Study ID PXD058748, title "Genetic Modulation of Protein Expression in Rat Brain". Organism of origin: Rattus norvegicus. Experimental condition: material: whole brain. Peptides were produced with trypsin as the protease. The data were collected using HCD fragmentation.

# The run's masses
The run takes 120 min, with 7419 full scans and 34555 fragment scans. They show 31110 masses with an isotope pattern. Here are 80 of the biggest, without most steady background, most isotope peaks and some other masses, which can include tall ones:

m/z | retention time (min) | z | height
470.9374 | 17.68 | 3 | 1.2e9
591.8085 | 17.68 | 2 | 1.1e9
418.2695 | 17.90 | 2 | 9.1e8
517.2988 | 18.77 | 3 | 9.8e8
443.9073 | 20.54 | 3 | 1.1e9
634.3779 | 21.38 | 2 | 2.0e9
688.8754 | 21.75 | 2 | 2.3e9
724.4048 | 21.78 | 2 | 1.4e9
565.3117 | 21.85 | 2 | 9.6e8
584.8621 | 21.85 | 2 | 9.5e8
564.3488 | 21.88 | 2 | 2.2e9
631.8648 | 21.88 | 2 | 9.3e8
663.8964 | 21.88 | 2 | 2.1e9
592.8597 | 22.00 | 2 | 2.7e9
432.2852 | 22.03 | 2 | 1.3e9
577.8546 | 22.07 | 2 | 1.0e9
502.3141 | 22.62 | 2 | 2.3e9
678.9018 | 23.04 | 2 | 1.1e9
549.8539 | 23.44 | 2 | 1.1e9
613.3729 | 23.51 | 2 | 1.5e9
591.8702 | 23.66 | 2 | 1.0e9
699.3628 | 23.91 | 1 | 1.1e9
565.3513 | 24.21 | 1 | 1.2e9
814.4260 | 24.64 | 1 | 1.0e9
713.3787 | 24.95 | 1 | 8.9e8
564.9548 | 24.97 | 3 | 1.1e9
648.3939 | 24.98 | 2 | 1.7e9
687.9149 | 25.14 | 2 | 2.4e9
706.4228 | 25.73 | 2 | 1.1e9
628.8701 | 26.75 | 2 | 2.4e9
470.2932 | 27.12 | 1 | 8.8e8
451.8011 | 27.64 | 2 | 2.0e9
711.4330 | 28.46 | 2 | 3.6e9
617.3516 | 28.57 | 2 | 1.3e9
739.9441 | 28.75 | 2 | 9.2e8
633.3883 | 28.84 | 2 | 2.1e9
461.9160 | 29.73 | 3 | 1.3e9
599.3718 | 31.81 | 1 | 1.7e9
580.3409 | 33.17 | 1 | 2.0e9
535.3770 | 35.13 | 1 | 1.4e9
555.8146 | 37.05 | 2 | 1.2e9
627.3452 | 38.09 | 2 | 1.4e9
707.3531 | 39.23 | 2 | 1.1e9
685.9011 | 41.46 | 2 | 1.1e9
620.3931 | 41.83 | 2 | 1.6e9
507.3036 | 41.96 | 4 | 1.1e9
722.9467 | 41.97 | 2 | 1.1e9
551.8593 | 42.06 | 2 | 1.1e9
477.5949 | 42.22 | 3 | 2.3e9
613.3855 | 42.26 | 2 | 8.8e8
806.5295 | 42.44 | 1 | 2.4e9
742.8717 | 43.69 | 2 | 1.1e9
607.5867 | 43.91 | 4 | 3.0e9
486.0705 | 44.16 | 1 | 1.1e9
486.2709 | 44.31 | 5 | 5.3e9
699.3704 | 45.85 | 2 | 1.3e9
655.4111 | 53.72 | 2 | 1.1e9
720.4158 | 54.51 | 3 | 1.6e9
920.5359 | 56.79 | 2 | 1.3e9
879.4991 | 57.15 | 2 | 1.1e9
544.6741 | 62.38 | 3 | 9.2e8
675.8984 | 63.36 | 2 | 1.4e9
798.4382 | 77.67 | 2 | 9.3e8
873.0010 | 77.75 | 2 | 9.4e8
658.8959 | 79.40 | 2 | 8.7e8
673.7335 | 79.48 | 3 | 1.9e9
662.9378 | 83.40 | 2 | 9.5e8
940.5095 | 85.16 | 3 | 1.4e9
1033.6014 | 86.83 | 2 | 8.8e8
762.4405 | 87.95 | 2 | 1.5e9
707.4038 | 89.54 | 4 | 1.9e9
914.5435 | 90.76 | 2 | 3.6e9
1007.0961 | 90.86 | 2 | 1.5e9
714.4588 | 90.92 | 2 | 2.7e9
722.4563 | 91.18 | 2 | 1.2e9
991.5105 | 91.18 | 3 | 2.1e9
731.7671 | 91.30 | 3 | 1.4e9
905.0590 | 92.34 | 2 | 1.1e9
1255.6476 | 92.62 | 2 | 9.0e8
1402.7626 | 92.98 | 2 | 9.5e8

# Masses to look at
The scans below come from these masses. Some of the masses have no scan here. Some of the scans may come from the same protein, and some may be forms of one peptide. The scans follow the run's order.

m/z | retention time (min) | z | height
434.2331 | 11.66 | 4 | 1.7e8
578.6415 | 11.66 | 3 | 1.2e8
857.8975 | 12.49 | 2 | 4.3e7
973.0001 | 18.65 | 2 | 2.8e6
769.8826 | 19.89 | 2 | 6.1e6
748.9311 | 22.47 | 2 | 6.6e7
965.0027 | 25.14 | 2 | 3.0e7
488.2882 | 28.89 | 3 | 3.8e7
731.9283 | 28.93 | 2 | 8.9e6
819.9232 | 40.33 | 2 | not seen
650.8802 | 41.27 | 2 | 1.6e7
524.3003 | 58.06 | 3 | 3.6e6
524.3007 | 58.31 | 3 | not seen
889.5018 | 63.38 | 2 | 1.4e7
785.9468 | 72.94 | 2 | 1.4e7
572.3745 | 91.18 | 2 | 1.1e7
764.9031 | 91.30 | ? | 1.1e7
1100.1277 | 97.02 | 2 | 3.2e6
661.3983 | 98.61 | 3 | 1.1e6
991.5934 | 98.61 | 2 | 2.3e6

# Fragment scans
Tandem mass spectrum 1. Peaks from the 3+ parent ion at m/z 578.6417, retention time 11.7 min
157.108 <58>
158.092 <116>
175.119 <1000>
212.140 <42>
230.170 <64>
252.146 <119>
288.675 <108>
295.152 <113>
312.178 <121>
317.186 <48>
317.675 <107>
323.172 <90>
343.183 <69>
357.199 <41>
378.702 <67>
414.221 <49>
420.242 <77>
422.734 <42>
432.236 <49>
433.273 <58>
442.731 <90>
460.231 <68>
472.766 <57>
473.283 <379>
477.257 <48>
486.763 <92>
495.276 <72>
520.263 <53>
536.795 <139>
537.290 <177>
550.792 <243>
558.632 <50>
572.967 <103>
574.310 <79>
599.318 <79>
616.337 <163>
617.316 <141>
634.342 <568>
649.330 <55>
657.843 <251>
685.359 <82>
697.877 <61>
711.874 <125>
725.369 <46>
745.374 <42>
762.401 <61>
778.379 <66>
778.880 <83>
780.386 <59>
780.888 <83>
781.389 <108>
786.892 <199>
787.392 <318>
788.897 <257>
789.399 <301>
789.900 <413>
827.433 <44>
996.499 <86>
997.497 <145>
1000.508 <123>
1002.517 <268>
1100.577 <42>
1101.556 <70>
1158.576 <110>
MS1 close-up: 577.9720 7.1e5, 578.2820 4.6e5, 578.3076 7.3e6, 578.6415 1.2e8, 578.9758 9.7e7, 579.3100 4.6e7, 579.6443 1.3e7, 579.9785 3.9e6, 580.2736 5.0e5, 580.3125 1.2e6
Fragment assignments: y1 +R (175.119); y2 +H (312.178); y4 +PQ (537.290); y5 +P (634.342); y5^2 (317.675); y6 +Q (762.401); y10 (1101.556); y11 +G (1158.576); y12^2 +R (657.843); b1 +(tmtpro)-D (420.242); b2^2 +R (288.675); b3^2 +G (317.186); b6^2 +PGG (422.734); b7^2 +Q (486.763); b8 +Q (1100.577); b8^2 (550.792); b9^2 +P (599.318); b11^2 +PQ (711.874); y1-H2O (157.108); y1-NH3 (158.092); y2-NH3 (295.152); y4-NH3 (520.263); y5-NH3 (617.316); y6-NH3 (745.374); y12-NH3^2 (649.330); b3-NH3 (616.337); b4-NH3^2 (357.199); b6-NH3 (827.433); b6-NH3^2 (414.221); parent-NH3^3 (572.967); internal QPP (323.172); internal PPQH (460.231)
ID: (tmtpro)-DRGPGGQQPPQHR
Estimated probability: 99%
Protein: Neurabin-2 (Ppp1r9b, O35274)

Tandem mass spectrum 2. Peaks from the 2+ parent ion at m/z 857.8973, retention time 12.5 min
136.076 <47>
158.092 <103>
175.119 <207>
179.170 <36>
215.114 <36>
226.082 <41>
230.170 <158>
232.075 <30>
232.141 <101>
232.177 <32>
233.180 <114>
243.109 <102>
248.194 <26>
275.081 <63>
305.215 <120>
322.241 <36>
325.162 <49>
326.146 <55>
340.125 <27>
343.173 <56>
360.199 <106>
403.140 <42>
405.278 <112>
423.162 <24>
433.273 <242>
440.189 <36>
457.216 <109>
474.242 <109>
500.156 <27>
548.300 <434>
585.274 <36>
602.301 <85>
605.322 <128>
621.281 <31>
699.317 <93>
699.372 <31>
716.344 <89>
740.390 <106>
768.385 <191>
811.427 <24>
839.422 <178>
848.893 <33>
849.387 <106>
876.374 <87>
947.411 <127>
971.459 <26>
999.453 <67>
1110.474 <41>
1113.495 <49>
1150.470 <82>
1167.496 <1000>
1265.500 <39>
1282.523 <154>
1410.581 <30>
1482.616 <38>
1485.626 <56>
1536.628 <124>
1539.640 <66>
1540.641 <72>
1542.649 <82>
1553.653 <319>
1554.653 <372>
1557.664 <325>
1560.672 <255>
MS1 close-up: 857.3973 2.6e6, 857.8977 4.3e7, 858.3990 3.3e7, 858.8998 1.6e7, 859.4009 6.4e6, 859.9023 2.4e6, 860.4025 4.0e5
Fragment assignments: y1 +R (175.119); y2 +G (232.141); y3 +Q (360.199); y4 +N (474.242); y5 +Q (602.301); y6 +N (716.344); y7 +C(cam) (876.374); y8 +A (947.411); y9 +Y (1110.474); y10 +G (1167.496); y11 +D (1282.523); b1 +(tmtpro)-Q (433.273); b2 +D (548.300); b3 +G (605.322); b4 +Y (768.385); b5 +A (839.422); b6 +C(cam) (999.453); b7 +N (1113.495); y1-NH3 (158.092); y2-NH3 (215.114); y3-NH3 (343.173); y4-NH3 (457.216); y5-NH3 (585.274); y6-NH3 (699.317); y10-NH3 (1150.470); y11-NH3 (1265.500); a1 (405.278); a4 (740.390); a5 (811.427); a6 (971.459); parent-H2O^2 (848.893); parent-NH3^2 (849.387); internal AC(cam) (232.075); internal NQ (243.109); internal C(cam)N (275.081); internal C(cam)NQ (403.140); immonium Y (136.076); tag ion (305.215)
ID: (tmtpro)-QDGYAC(cam)NQNQGR
Estimated probability: 99%
Protein: ADAM metallopeptidase domain 23 (Adam23, A0A8I6AMQ9)

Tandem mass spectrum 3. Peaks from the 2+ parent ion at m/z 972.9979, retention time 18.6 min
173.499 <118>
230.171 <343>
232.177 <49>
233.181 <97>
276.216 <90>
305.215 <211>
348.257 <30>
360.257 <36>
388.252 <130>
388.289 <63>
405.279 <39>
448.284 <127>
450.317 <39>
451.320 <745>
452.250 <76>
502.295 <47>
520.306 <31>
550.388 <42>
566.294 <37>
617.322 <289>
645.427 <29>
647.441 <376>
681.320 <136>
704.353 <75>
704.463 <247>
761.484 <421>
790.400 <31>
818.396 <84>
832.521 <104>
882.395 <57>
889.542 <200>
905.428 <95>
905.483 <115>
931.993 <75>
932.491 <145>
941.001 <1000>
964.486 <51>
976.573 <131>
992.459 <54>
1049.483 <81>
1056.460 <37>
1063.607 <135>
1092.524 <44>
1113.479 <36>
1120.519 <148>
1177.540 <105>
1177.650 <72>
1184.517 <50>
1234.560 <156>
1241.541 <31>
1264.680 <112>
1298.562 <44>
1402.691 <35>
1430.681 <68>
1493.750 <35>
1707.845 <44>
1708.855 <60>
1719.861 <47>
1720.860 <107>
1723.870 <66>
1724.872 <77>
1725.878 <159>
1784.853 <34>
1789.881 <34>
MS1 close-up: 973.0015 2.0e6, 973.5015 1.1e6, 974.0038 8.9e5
Fragment assignments: y1 +K(tmtpro) (451.320); y2 +V (550.388); y3 +P (647.441); y4 +G (704.463); y5 +G (761.484); y6 +A (832.521); y7 +G (889.542); y8 +S (976.573); y9 +S (1063.607); y10 +N (1177.650); y11 +S (1264.680); y13 +ND (1493.750); b1 +(tmtpro)-M(ox) (452.250); b2 +N (566.294); b3 +D (681.320); b5 +SN (882.395); b7 +SS (1056.460); b8 +G (1113.479); b9 +A (1184.517); b10 +G (1241.541); b11 +G (1298.562); b2-CH4SO (502.295); b3-CH4SO (617.322); b4-CH4SO (704.353); b5-CH4SO (818.396); b6-CH4SO (905.428); b7-CH4SO (992.459); b8-CH4SO (1049.483); b9-CH4SO (1120.519); b10-CH4SO (1177.540); b11-CH4SO (1234.560); b13-CH4SO (1430.681); parent-CH4SO^2 (941.001); parent-NH3^2 (964.486); tag ion (305.215)
ID: (tmtpro)-M(ox)NDSNSSGAGGPVK(tmtpro)
Estimated probability: 99%
Protein: Ras-related protein Rab-8B (Rab8b, P70550)

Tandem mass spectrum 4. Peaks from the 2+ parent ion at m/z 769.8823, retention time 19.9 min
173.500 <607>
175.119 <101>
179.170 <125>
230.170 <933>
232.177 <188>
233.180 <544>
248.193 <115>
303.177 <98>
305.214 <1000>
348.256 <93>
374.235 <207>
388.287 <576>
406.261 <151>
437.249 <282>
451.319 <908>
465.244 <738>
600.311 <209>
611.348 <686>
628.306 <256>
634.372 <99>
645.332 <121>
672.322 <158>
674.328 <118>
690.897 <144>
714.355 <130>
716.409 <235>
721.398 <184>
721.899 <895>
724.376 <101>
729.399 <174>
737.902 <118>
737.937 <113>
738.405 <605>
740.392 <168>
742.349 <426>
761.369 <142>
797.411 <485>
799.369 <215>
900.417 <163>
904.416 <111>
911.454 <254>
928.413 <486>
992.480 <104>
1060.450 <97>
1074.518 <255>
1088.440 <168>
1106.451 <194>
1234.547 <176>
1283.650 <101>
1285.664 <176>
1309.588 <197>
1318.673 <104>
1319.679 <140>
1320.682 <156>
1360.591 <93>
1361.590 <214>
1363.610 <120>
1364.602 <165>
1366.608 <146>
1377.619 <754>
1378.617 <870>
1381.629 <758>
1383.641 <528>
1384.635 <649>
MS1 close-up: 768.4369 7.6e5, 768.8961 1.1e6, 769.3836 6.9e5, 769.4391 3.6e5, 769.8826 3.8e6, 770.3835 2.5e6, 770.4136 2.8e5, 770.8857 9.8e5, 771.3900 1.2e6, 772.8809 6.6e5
Fragment assignments: y1 +K(tmtpro) (451.319); y2 +C(cam) (611.348); y3 +E (740.392); y4 +G (797.411); y5 +N (911.454); y6 +Y (1074.518); b1 +(tmtpro)-C(cam) (465.244); b2 +Y (628.306); b3 +N (742.349); b4 +G (799.369); b5 +E (928.413); b6 +C(cam) (1088.440); a1 (437.249); a2 (600.311); a3 (714.355); a5 (900.417); a6 (1060.450); parent-NH3^2 (761.369); tag ion (305.214)
ID: (tmtpro)-C(cam)YNGEC(cam)K(tmtpro)
Estimated probability: 99%
Protein: ADAM metallopeptidase domain 23 (Adam23, A0A8I6AMQ9)

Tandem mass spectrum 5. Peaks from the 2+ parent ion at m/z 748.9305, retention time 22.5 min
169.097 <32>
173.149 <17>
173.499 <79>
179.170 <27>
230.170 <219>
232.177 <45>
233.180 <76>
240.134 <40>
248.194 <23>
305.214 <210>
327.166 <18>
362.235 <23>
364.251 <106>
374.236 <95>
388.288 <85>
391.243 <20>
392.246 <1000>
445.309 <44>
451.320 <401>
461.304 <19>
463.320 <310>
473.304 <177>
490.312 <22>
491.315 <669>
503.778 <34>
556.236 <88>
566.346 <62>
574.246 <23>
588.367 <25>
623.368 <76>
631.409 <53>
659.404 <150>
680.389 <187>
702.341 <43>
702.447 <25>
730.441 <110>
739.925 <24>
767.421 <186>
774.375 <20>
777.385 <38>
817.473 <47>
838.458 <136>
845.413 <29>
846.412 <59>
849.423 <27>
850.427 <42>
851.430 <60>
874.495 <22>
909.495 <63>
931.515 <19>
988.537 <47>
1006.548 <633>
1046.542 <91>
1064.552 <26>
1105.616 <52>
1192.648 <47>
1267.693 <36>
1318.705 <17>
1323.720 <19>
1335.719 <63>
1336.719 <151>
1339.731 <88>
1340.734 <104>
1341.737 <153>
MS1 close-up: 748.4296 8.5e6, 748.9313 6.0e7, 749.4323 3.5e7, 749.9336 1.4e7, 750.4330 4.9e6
Fragment assignments: y1 +K(tmtpro) (451.320); y2 +D (566.346); y3 +G (623.368); y4 +G (680.389); y5 +S (767.421); y6 +A (838.458); y7 +A (909.495); y8 +P (1006.548); y8^2 (503.778); y9 +V (1105.616); b1 +(tmtpro)-S (392.246); b2 +V (491.315); b3 +P (588.367); b4 +A (659.404); b5 +A (730.441); b6 +S (817.473); b7 +G (874.495); b8 +G (931.515); b9 +D (1046.542); y8-H2O (988.537); b2-H2O (473.304); a1 (364.251); a2 (463.320); a4 (631.409); a5 (702.447); parent-H2O^2 (739.925); internal PA (169.097); internal PAA (240.134); internal PAAS (327.166); tag ion (305.214)
ID: (tmtpro)-SVPAASGGDK(tmtpro)
Estimated probability: 99%
Protein: Neurabin-2 (Ppp1r9b, O35274)

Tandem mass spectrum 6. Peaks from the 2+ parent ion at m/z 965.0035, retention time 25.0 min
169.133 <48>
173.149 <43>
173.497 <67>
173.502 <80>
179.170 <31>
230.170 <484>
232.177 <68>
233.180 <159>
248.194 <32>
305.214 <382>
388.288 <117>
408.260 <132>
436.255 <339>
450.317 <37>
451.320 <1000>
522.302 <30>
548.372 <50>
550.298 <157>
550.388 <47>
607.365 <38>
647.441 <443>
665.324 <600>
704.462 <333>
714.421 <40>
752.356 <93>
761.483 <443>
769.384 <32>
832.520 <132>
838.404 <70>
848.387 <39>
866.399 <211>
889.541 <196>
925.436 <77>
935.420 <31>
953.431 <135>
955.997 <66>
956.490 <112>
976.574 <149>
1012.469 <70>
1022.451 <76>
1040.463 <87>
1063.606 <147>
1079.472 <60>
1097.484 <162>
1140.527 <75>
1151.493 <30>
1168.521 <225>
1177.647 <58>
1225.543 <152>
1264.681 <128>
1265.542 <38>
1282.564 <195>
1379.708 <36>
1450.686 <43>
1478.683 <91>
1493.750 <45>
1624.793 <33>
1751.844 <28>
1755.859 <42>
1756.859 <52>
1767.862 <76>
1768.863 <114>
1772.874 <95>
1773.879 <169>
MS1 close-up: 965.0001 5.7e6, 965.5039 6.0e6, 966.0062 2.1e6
Compared with scan 3, this peptide measures about 15.99 Da lighter. Recurring here: scan 3's y5, y6, y7, y8, y9, y10, y11 and y13. Shifted by that mass: scan 3's b1 to 436.255, b2 to 550.298, b3 to 665.324, b5 to 866.399, b7 to 1040.463.
Fragment assignments: y1 +K(tmtpro) (451.320); y2 +V (550.388); y3 +P (647.441); y4 +G (704.462); y5 +G (761.483); y6 +A (832.520); y7 +G (889.541); y8 +S (976.574); y9 +S (1063.606); y10 +N (1177.647); y11 +S (1264.681); y12 +D (1379.708); y13 +N (1493.750); b1 +(tmtpro)-M (436.255); b2 +N (550.298); b3 +D (665.324); b4 +S (752.356); b5 +N (866.399); b6 +S (953.431); b7 +S (1040.463); b8 +G (1097.484); b9 +A (1168.521); b10 +G (1225.543); b11 +G (1282.564); b13 +PV (1478.683); b5-H2O (848.387); b6-H2O (935.420); b7-H2O (1022.451); b8-H2O (1079.472); b9-NH3 (1151.493); b11-NH3 (1265.542); a1 (408.260); a2 (522.302); a5 (838.404); a6 (925.436); a7 (1012.469); a9 (1140.527); a13 (1450.686); parent-H2O^2 (955.997); parent-NH3^2 (956.490); tag ion (305.214)
ID: (tmtpro)-MNDSNSSGAGGPVK(tmtpro)
Estimated probability: 99%
Protein: Ras-related protein Rab-8B (Rab8b, P70550)

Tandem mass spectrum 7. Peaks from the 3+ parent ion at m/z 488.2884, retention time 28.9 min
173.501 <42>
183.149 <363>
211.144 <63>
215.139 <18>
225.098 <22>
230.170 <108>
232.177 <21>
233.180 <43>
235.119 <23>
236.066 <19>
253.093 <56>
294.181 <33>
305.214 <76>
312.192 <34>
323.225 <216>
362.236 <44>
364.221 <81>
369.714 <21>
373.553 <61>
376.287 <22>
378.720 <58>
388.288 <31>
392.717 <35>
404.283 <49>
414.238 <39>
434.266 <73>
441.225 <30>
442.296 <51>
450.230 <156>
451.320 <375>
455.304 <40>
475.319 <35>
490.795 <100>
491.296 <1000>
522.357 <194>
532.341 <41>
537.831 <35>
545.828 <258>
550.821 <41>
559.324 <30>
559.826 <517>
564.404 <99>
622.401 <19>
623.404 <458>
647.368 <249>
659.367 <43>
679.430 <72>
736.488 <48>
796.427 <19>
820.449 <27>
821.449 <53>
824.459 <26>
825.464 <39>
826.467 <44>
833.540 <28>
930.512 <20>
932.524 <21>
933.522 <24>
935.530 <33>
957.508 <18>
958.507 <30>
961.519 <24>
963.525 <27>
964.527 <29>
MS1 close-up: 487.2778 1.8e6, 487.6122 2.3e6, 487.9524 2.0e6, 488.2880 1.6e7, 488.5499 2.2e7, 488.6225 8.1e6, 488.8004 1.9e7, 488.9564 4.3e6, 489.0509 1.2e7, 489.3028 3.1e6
Fragment assignments: y1 +K(tmtpro) (451.320); y2 +L (564.404); y3 +D (679.430); b1 +(tmtpro)-G (362.236); b2 +L (475.319); b3 +G (532.341); b4 +D (647.368); b5^2 +H (392.717); b6^2 +D (450.230); b6-H2O^2 (441.225); tag ion (305.214)
ID: (tmtpro)-GLGDHDLK(tmtpro)
Estimated probability: 99%
Protein: Protein phosphatase 1H (Ppm1h, Q5M821)

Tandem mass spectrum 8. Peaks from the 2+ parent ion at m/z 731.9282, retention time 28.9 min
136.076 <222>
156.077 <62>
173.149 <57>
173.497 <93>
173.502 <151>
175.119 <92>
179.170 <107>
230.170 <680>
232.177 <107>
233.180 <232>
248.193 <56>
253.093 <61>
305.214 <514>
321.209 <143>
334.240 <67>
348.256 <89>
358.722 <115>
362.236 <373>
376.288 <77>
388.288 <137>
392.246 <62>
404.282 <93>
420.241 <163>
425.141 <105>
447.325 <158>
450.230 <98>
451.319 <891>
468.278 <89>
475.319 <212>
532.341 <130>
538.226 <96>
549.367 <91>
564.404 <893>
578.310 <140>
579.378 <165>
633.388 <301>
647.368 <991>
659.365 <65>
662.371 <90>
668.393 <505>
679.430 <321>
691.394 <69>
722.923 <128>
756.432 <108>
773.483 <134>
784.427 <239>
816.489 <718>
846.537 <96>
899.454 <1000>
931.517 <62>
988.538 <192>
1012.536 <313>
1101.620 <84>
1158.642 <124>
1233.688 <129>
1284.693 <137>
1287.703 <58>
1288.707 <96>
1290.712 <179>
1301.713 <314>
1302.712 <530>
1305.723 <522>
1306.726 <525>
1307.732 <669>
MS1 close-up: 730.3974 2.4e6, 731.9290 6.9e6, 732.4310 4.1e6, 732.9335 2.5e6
The same neutral mass as scan 7, at another charge and at about the same time. Shared peaks include scan 7's b1, b2, b3, b4, b6^2, y1, y2 and y3.
Fragment assignments: y1 +K(tmtpro) (451.319); y2 +L (564.404); y3 +D (679.430); y4 +H (816.489); y5 +D (931.517); y6 +G (988.538); y7 +L (1101.620); b1 +(tmtpro)-G (362.236); b2 +L (475.319); b3 +G (532.341); b4 +D (647.368); b5 +H (784.427); b6 +D (899.454); b6^2 (450.230); b7 +L (1012.536); a1 (334.240); a2 (447.325); a5 (756.432); parent-H2O^2 (722.923); internal DH (253.093); internal GDHD (425.141); tag ion (305.214)
ID: (tmtpro)-GLGDHDLK(tmtpro)
Estimated probability: 99%
Protein: Protein phosphatase 1H (Ppm1h, Q5M821)

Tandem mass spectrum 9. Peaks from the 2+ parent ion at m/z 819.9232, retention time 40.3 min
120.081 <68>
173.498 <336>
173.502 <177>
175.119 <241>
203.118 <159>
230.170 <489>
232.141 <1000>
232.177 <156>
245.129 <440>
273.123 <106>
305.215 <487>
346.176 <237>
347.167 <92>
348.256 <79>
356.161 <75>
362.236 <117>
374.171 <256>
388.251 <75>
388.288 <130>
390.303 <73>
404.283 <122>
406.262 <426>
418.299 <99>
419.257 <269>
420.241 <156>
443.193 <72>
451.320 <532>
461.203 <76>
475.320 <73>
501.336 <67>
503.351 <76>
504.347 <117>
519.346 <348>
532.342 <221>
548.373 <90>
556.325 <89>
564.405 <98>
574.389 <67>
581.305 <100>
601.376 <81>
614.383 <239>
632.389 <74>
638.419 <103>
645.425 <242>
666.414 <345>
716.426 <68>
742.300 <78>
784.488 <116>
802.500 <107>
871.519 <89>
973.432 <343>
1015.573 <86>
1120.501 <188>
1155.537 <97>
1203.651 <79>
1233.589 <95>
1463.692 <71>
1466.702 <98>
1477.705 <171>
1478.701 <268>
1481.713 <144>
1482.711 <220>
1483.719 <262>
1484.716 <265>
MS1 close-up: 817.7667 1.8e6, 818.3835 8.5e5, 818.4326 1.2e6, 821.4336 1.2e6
Fragment assignments: y1 +R (175.119); y2 +G (232.141); y3 +D (347.167); y10 (973.432); y11 +F (1120.501); y12 +I (1233.589); b1 +(tmtpro)-T (406.262); b2 +I (519.346); b3 +F (666.414); b2-H2O (501.336); a3 (638.419); immonium F (120.081); tag ion (305.215)
ID: (tmtpro)-TIFPNGSAAEDGR
Estimated probability: 99%
Protein: PDZ domain-containing protein 2 (Pdzd2, Q9QZR8)

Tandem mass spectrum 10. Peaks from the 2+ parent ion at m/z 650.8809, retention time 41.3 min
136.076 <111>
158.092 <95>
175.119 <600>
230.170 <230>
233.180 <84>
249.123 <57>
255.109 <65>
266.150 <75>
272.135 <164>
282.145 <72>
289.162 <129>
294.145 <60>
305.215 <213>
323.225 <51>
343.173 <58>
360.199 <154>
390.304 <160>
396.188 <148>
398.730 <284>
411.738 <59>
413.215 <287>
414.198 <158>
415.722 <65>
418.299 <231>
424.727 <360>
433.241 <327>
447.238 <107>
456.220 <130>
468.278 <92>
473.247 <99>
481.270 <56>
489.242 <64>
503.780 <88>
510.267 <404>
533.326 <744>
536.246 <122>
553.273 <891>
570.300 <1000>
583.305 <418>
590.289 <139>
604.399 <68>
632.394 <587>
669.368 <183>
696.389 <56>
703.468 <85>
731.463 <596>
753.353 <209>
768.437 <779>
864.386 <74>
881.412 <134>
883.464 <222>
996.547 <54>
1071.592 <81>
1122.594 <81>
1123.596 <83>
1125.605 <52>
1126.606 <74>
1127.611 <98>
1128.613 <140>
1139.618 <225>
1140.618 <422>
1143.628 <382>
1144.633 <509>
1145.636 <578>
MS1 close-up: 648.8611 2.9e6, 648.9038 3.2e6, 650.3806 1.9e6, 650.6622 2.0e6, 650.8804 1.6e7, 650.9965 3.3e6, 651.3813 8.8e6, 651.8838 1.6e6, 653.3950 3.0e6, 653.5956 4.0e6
Fragment assignments: y1 +R (175.119); y2 +N (289.162); y4 +PS (473.247); y5 +P (570.300); y6 +V (669.368); y7 +V (768.437); y8 +D (883.464); b1 +(tmtpro)-L (418.299); b2 +D (533.326); b3 +V (632.394); b4 +V (731.463); y1-NH3 (158.092); y2-NH3 (272.135); y4-NH3 (456.220); y5-NH3 (553.273); a1 (390.304); a3 (604.399); a4 (703.468); internal PPS (282.145); internal PPSN (396.188); tag ion (305.215)
ID: (tmtpro)-LDVVPPSNR
Estimated probability: 99%
Protein: Coxsackievirus and adenovirus receptor homolog (Cxadr, Q9R066)

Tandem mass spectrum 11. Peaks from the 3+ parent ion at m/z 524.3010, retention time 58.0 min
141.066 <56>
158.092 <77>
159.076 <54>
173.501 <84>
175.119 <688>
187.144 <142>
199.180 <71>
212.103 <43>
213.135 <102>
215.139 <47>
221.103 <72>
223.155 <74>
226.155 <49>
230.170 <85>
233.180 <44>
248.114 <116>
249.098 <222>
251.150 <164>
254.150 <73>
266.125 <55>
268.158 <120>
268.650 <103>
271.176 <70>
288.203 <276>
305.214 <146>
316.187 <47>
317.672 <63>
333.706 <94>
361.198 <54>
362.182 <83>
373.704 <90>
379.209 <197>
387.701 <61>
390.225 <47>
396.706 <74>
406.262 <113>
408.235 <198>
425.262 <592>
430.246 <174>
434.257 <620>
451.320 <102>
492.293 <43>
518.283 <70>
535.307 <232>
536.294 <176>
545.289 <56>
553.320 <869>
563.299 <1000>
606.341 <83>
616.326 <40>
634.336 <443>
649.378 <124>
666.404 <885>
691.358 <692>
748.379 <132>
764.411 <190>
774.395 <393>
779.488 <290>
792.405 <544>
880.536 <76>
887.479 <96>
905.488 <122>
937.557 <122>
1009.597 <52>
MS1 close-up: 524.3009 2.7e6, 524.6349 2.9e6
Fragment assignments: y1 +R (175.119); y2 +L (288.203); y3 +H (425.262); y3^2 (213.135); y4 +Q (553.320); y5 +L (666.404); y5^2 (333.706); y6 +L (779.488); y7 +T (880.536); y8 +G (937.557); b1 +(tmtpro)-E (434.257); b2 +E (563.299); b3 +A (634.336); b4 +G (691.358); b5 +T (792.405); b6 +L (905.488); y1-NH3 (158.092); y2-NH3 (271.176); y3-NH3 (408.235); y4-NH3 (536.294); y4-NH3^2 (268.650); y5-NH3 (649.378); b2-H2O (545.289); b3-H2O (616.326); b5-H2O (774.395); b6-H2O (887.479); a1 (406.262); a2 (535.307); a3 (606.341); a5 (764.411); internal GT-H2O (141.066); internal GT (159.076); internal TL-CO (187.144); internal TL (215.139); internal HL-CO (223.155); internal HL (251.150); internal QH (266.125); internal LQH (379.209); internal LLQH (492.293); tag ion (305.214)
ID: (tmtpro)-EEAGTLLQHLR
Estimated probability: 99%
Protein: Leucine rich repeat containing 75A (Lrrc75a, A0ABK0MAP6)

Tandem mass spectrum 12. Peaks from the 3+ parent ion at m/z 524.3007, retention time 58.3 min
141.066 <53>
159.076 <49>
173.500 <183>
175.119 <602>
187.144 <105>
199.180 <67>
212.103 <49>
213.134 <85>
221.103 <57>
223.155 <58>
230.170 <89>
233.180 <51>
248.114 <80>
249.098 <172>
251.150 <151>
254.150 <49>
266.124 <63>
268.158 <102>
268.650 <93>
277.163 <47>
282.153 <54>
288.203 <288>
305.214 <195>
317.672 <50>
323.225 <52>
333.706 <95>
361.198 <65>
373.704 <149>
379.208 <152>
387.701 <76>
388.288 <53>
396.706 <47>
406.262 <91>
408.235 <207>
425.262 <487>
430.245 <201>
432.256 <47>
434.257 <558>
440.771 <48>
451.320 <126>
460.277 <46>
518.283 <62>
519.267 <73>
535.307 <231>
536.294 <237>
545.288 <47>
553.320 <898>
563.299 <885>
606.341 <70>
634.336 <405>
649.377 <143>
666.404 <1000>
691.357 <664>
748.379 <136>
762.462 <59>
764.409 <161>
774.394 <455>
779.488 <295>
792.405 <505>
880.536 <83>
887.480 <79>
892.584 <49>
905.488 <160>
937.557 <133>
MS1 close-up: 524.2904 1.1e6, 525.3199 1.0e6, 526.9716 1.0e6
Same precursor as scan 11 and at about the same time. The peaks in common include scan 11's y3, y3^2, y4, y5, y5^2, y6, y7 and y8.
Fragment assignments: y1 +R (175.119); y2 +L (288.203); y3 +H (425.262); y3^2 (213.134); y4 +Q (553.320); y4^2 (277.163); y5 +L (666.404); y5^2 (333.706); y6 +L (779.488); y7 +T (880.536); y7^2 (440.771); y8 +G (937.557); b1 +(tmtpro)-E (434.257); b2 +E (563.299); b3 +A (634.336); b4 +G (691.357); b5 +T (792.405); b6 +L (905.488); y3-NH3 (408.235); y4-NH3 (536.294); y4-NH3^2 (268.650); y5-NH3 (649.377); y6-NH3 (762.462); y7-NH3^2 (432.256); y8-H2O^2 (460.277); b2-H2O (545.288); b5-H2O (774.394); b6-H2O (887.480); a1 (406.262); a2 (535.307); a3 (606.341); a5 (764.409); internal GT-H2O (141.066); internal GT (159.076); internal HL-CO (223.155); internal HL (251.150); internal QH (266.124); internal LQH (379.208); tag ion (305.214)
ID: (tmtpro)-EEAGTLLQHLR
Estimated probability: 99%
Protein: Leucine rich repeat containing 75A (Lrrc75a, A0ABK0MAP6)

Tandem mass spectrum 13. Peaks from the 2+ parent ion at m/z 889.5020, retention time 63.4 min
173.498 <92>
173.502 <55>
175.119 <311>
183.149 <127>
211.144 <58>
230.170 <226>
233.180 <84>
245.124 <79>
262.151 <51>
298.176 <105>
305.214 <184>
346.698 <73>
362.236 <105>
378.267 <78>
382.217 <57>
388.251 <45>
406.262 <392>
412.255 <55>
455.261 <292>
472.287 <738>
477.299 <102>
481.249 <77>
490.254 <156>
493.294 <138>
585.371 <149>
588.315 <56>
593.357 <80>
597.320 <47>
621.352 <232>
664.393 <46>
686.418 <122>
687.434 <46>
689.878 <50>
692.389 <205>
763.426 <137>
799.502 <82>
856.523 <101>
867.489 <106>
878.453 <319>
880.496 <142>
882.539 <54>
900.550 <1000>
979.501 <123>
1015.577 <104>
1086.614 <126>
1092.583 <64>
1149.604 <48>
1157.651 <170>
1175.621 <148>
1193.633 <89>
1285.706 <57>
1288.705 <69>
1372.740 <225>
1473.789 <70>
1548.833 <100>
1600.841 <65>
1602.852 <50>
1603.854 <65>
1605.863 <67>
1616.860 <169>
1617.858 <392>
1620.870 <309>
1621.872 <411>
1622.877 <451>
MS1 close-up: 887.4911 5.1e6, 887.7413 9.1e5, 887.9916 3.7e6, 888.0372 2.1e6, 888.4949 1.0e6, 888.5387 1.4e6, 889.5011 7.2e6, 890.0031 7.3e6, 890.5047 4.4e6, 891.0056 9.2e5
Fragment assignments: y1 +R (175.119); y2 +S (262.151); y4 +PL (472.287); y5 +I (585.371); y6 +T (686.418); y7 +L (799.502); y8 +T (900.550); y9 +D (1015.577); y10 +A (1086.614); y11 +A (1157.651); y12 +Q (1285.706); y13 +S (1372.740); b1 +(tmtpro)-T (406.262); b2 +S (493.294); b3 +Q (621.352); b4 +A (692.389); b5 +A (763.426); b6 +D (878.453); b7 +T (979.501); b8 +L (1092.583); b9 +T (1193.633); y2-NH3 (245.124); y4-NH3 (455.261); y8-H2O (882.539); b9-H2O (1175.621); b10-H2O (1288.705); a1 (378.267); a3 (593.357); a4 (664.393); parent-H2O^2 (880.496); internal IP-CO (183.149); internal IP (211.144); internal PLS (298.176); tag ion (305.214)
ID: (tmtpro)-TSQAADTLTIPLSR
Estimated probability: 99%
Protein: HECT domain E3 ubiquitin protein ligase 4 (Hectd4, A0A8I5ZZM0)

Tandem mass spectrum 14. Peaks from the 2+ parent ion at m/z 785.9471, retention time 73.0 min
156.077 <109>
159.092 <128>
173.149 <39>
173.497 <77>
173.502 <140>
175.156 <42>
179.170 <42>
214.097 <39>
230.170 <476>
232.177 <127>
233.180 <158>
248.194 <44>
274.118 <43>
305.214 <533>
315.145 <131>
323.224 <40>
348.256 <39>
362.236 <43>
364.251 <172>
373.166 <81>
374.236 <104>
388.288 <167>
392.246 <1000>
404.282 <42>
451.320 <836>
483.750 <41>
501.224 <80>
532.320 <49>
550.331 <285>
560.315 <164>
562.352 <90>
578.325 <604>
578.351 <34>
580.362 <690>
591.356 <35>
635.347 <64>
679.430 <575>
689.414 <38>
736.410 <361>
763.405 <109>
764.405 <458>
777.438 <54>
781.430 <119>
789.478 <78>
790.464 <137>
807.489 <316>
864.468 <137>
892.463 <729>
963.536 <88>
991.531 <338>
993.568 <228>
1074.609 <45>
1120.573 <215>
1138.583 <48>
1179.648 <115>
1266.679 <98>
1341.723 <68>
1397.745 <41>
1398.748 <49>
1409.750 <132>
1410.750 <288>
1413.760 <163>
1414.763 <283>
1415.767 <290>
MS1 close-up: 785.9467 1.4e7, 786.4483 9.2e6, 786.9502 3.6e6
Fragment assignments: y1 +K(tmtpro) (451.320); y2 +E (580.362); y3 +V (679.430); y4 +Q (807.489); y5 +W (993.568); y6 +W (1179.648); b1 +(tmtpro)-S (392.246); b2 +W (578.325); b3 +W (764.405); b4 +Q (892.463); b5 +V (991.531); b6 +E (1120.573); y2-H2O (562.352); y4-H2O (789.478); y4-NH3 (790.464); b2-H2O (560.315); a1 (364.251); a2 (550.331); a3 (736.410); a4 (864.468); a5 (963.536); parent-NH3^2 (777.438); internal WQ (315.145); internal WW (373.166); internal WWQ (501.224); immonium W (159.092); tag ion (305.214)
ID: (tmtpro)-SWWQVEK(tmtpro)
Estimated probability: 99%
Protein: Vesicle amine transport 1-like (Vat1l, M0R3N4)

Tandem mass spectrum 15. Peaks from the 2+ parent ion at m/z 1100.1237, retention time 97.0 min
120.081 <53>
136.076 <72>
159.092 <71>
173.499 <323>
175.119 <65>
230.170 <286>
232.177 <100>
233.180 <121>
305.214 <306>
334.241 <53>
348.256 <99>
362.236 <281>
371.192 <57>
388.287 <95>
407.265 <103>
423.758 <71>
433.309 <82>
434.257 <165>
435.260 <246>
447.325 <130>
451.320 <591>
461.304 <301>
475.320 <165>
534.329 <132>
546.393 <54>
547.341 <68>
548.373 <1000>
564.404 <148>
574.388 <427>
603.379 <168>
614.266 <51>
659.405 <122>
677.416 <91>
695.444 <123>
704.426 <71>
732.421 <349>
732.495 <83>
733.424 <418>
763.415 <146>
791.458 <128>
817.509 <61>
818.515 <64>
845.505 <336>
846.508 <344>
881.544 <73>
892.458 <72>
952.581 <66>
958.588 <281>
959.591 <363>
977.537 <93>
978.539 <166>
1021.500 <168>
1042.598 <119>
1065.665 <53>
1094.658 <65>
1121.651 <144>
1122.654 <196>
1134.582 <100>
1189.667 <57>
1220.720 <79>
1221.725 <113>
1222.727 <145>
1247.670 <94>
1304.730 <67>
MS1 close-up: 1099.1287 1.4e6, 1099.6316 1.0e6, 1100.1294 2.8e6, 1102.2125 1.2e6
Fragment assignments: y1 +K(tmtpro) (451.320); y2 +I (564.404); y3 +M (695.444); y5 +SV (881.544); y6 +A (952.581); y7 +L (1065.665); b1 +(tmtpro)-E (434.257); b2 +L (547.341); b4 +TD (763.415); b5 +E (892.458); b6 +E (1021.500); b7 +I (1134.582); b8 +L (1247.670); y1-H2O (433.309); y2-H2O (546.393); tag ion (305.214)
ID: (tmtpro)-ELTDEEILASVMIK(tmtpro)
Estimated probability: 99%
Protein: WD repeat-containing protein 44 (Wdr44, Q9R037)
Apparently also in the isolation window: (tmtpro)-GLQEILYVWNEPK(tmtpro)/2 at m/z 1099.13, with b2 (475.320); y2 (548.373); b3 (603.379); y3 (677.416); b4 (732.421); y4 (791.458); b5 (845.505); b6 (958.588); y5 (977.537); b7 (1121.651); b8 (1220.720)

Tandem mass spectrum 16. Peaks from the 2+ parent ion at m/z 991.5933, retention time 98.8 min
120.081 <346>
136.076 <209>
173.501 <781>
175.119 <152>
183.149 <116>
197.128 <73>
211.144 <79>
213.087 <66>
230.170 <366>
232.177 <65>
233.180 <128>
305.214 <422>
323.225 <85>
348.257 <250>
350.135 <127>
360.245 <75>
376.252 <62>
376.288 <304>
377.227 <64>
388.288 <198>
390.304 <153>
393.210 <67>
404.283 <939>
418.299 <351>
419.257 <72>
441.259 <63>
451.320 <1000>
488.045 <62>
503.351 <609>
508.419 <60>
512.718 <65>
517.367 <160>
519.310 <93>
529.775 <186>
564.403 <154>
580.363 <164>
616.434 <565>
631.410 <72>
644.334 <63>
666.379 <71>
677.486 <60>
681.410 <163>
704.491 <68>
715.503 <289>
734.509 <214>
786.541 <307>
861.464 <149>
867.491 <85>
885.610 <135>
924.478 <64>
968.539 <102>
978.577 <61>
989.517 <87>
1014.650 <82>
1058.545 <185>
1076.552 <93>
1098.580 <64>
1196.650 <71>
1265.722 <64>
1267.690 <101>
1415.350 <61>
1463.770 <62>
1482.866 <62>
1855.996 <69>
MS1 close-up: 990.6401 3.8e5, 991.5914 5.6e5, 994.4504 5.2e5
Fragment assignments: y1 +K(tmtpro) (451.320); y2 +E (580.363); y3 +T (681.410); y4 +W (867.491); y5 +T (968.539); y7 +VE (1196.650); y8 +A (1267.690); b1 +(tmtpro)-V (404.283); b2 +V (503.351); b3 +L (616.434); b4 +V (715.503); b5 +A (786.541); b6 +V (885.610); b7 +E (1014.650); a1 (376.288); tag ion (305.214)
ID: (tmtpro)-VVLVAVETWTEK(tmtpro)
Estimated probability: 99%
Protein: ADAM metallopeptidase domain 23 (Adam23, A0A8I6AMQ9)

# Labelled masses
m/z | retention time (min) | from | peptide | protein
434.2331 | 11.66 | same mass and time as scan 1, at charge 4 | (tmtpro)-DRGPGGQQPPQHR | Ppp1r9b
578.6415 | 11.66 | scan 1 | (tmtpro)-DRGPGGQQPPQHR | Ppp1r9b
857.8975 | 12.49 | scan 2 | (tmtpro)-QDGYAC(cam)NQNQGR | Adam23
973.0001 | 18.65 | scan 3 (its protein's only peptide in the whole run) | (tmtpro)-M(ox)NDSNSSGAGGPVK(tmtpro) | Rab8b (rests on one peptide)
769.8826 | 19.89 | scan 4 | (tmtpro)-C(cam)YNGEC(cam)K(tmtpro) | Adam23
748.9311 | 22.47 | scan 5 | (tmtpro)-SVPAASGGDK(tmtpro) | Ppp1r9b
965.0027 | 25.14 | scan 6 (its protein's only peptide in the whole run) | (tmtpro)-MNDSNSSGAGGPVK(tmtpro) | Rab8b (rests on one peptide)
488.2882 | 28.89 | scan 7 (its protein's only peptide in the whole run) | (tmtpro)-GLGDHDLK(tmtpro) | Ppm1h (rests on one peptide)
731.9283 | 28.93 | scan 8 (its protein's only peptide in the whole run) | (tmtpro)-GLGDHDLK(tmtpro) | Ppm1h (rests on one peptide)
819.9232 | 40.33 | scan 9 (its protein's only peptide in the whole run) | (tmtpro)-TIFPNGSAAEDGR | Pdzd2 (rests on one peptide)
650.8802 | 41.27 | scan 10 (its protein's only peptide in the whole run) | (tmtpro)-LDVVPPSNR | Cxadr (rests on one peptide)
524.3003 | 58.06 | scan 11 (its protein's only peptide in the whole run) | (tmtpro)-EEAGTLLQHLR | Lrrc75a (rests on one peptide)
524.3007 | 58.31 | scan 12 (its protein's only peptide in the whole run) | (tmtpro)-EEAGTLLQHLR | Lrrc75a (rests on one peptide)
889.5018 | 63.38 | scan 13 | (tmtpro)-TSQAADTLTIPLSR | Hectd4
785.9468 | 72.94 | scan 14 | (tmtpro)-SWWQVEK(tmtpro) | Vat1l
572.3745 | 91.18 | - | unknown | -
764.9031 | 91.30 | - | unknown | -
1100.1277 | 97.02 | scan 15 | (tmtpro)-ELTDEEILASVMIK(tmtpro) | Wdr44
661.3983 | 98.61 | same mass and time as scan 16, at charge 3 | (tmtpro)-VVLVAVETWTEK(tmtpro) | Adam23
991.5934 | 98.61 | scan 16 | (tmtpro)-VVLVAVETWTEK(tmtpro) | Adam23

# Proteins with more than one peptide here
- Scans 1 and 5: 2 peptides of Neurabin-2 (Ppp1r9b, O35274). These scans cover residues 154-163 and 269-281 of its 817 residues.
- Scans 2, 4 and 16: 3 peptides of ADAM metallopeptidase domain 23 (Adam23, A0A8I6AMQ9). These scans cover residues 341-352 and 583-601 of its 879 residues.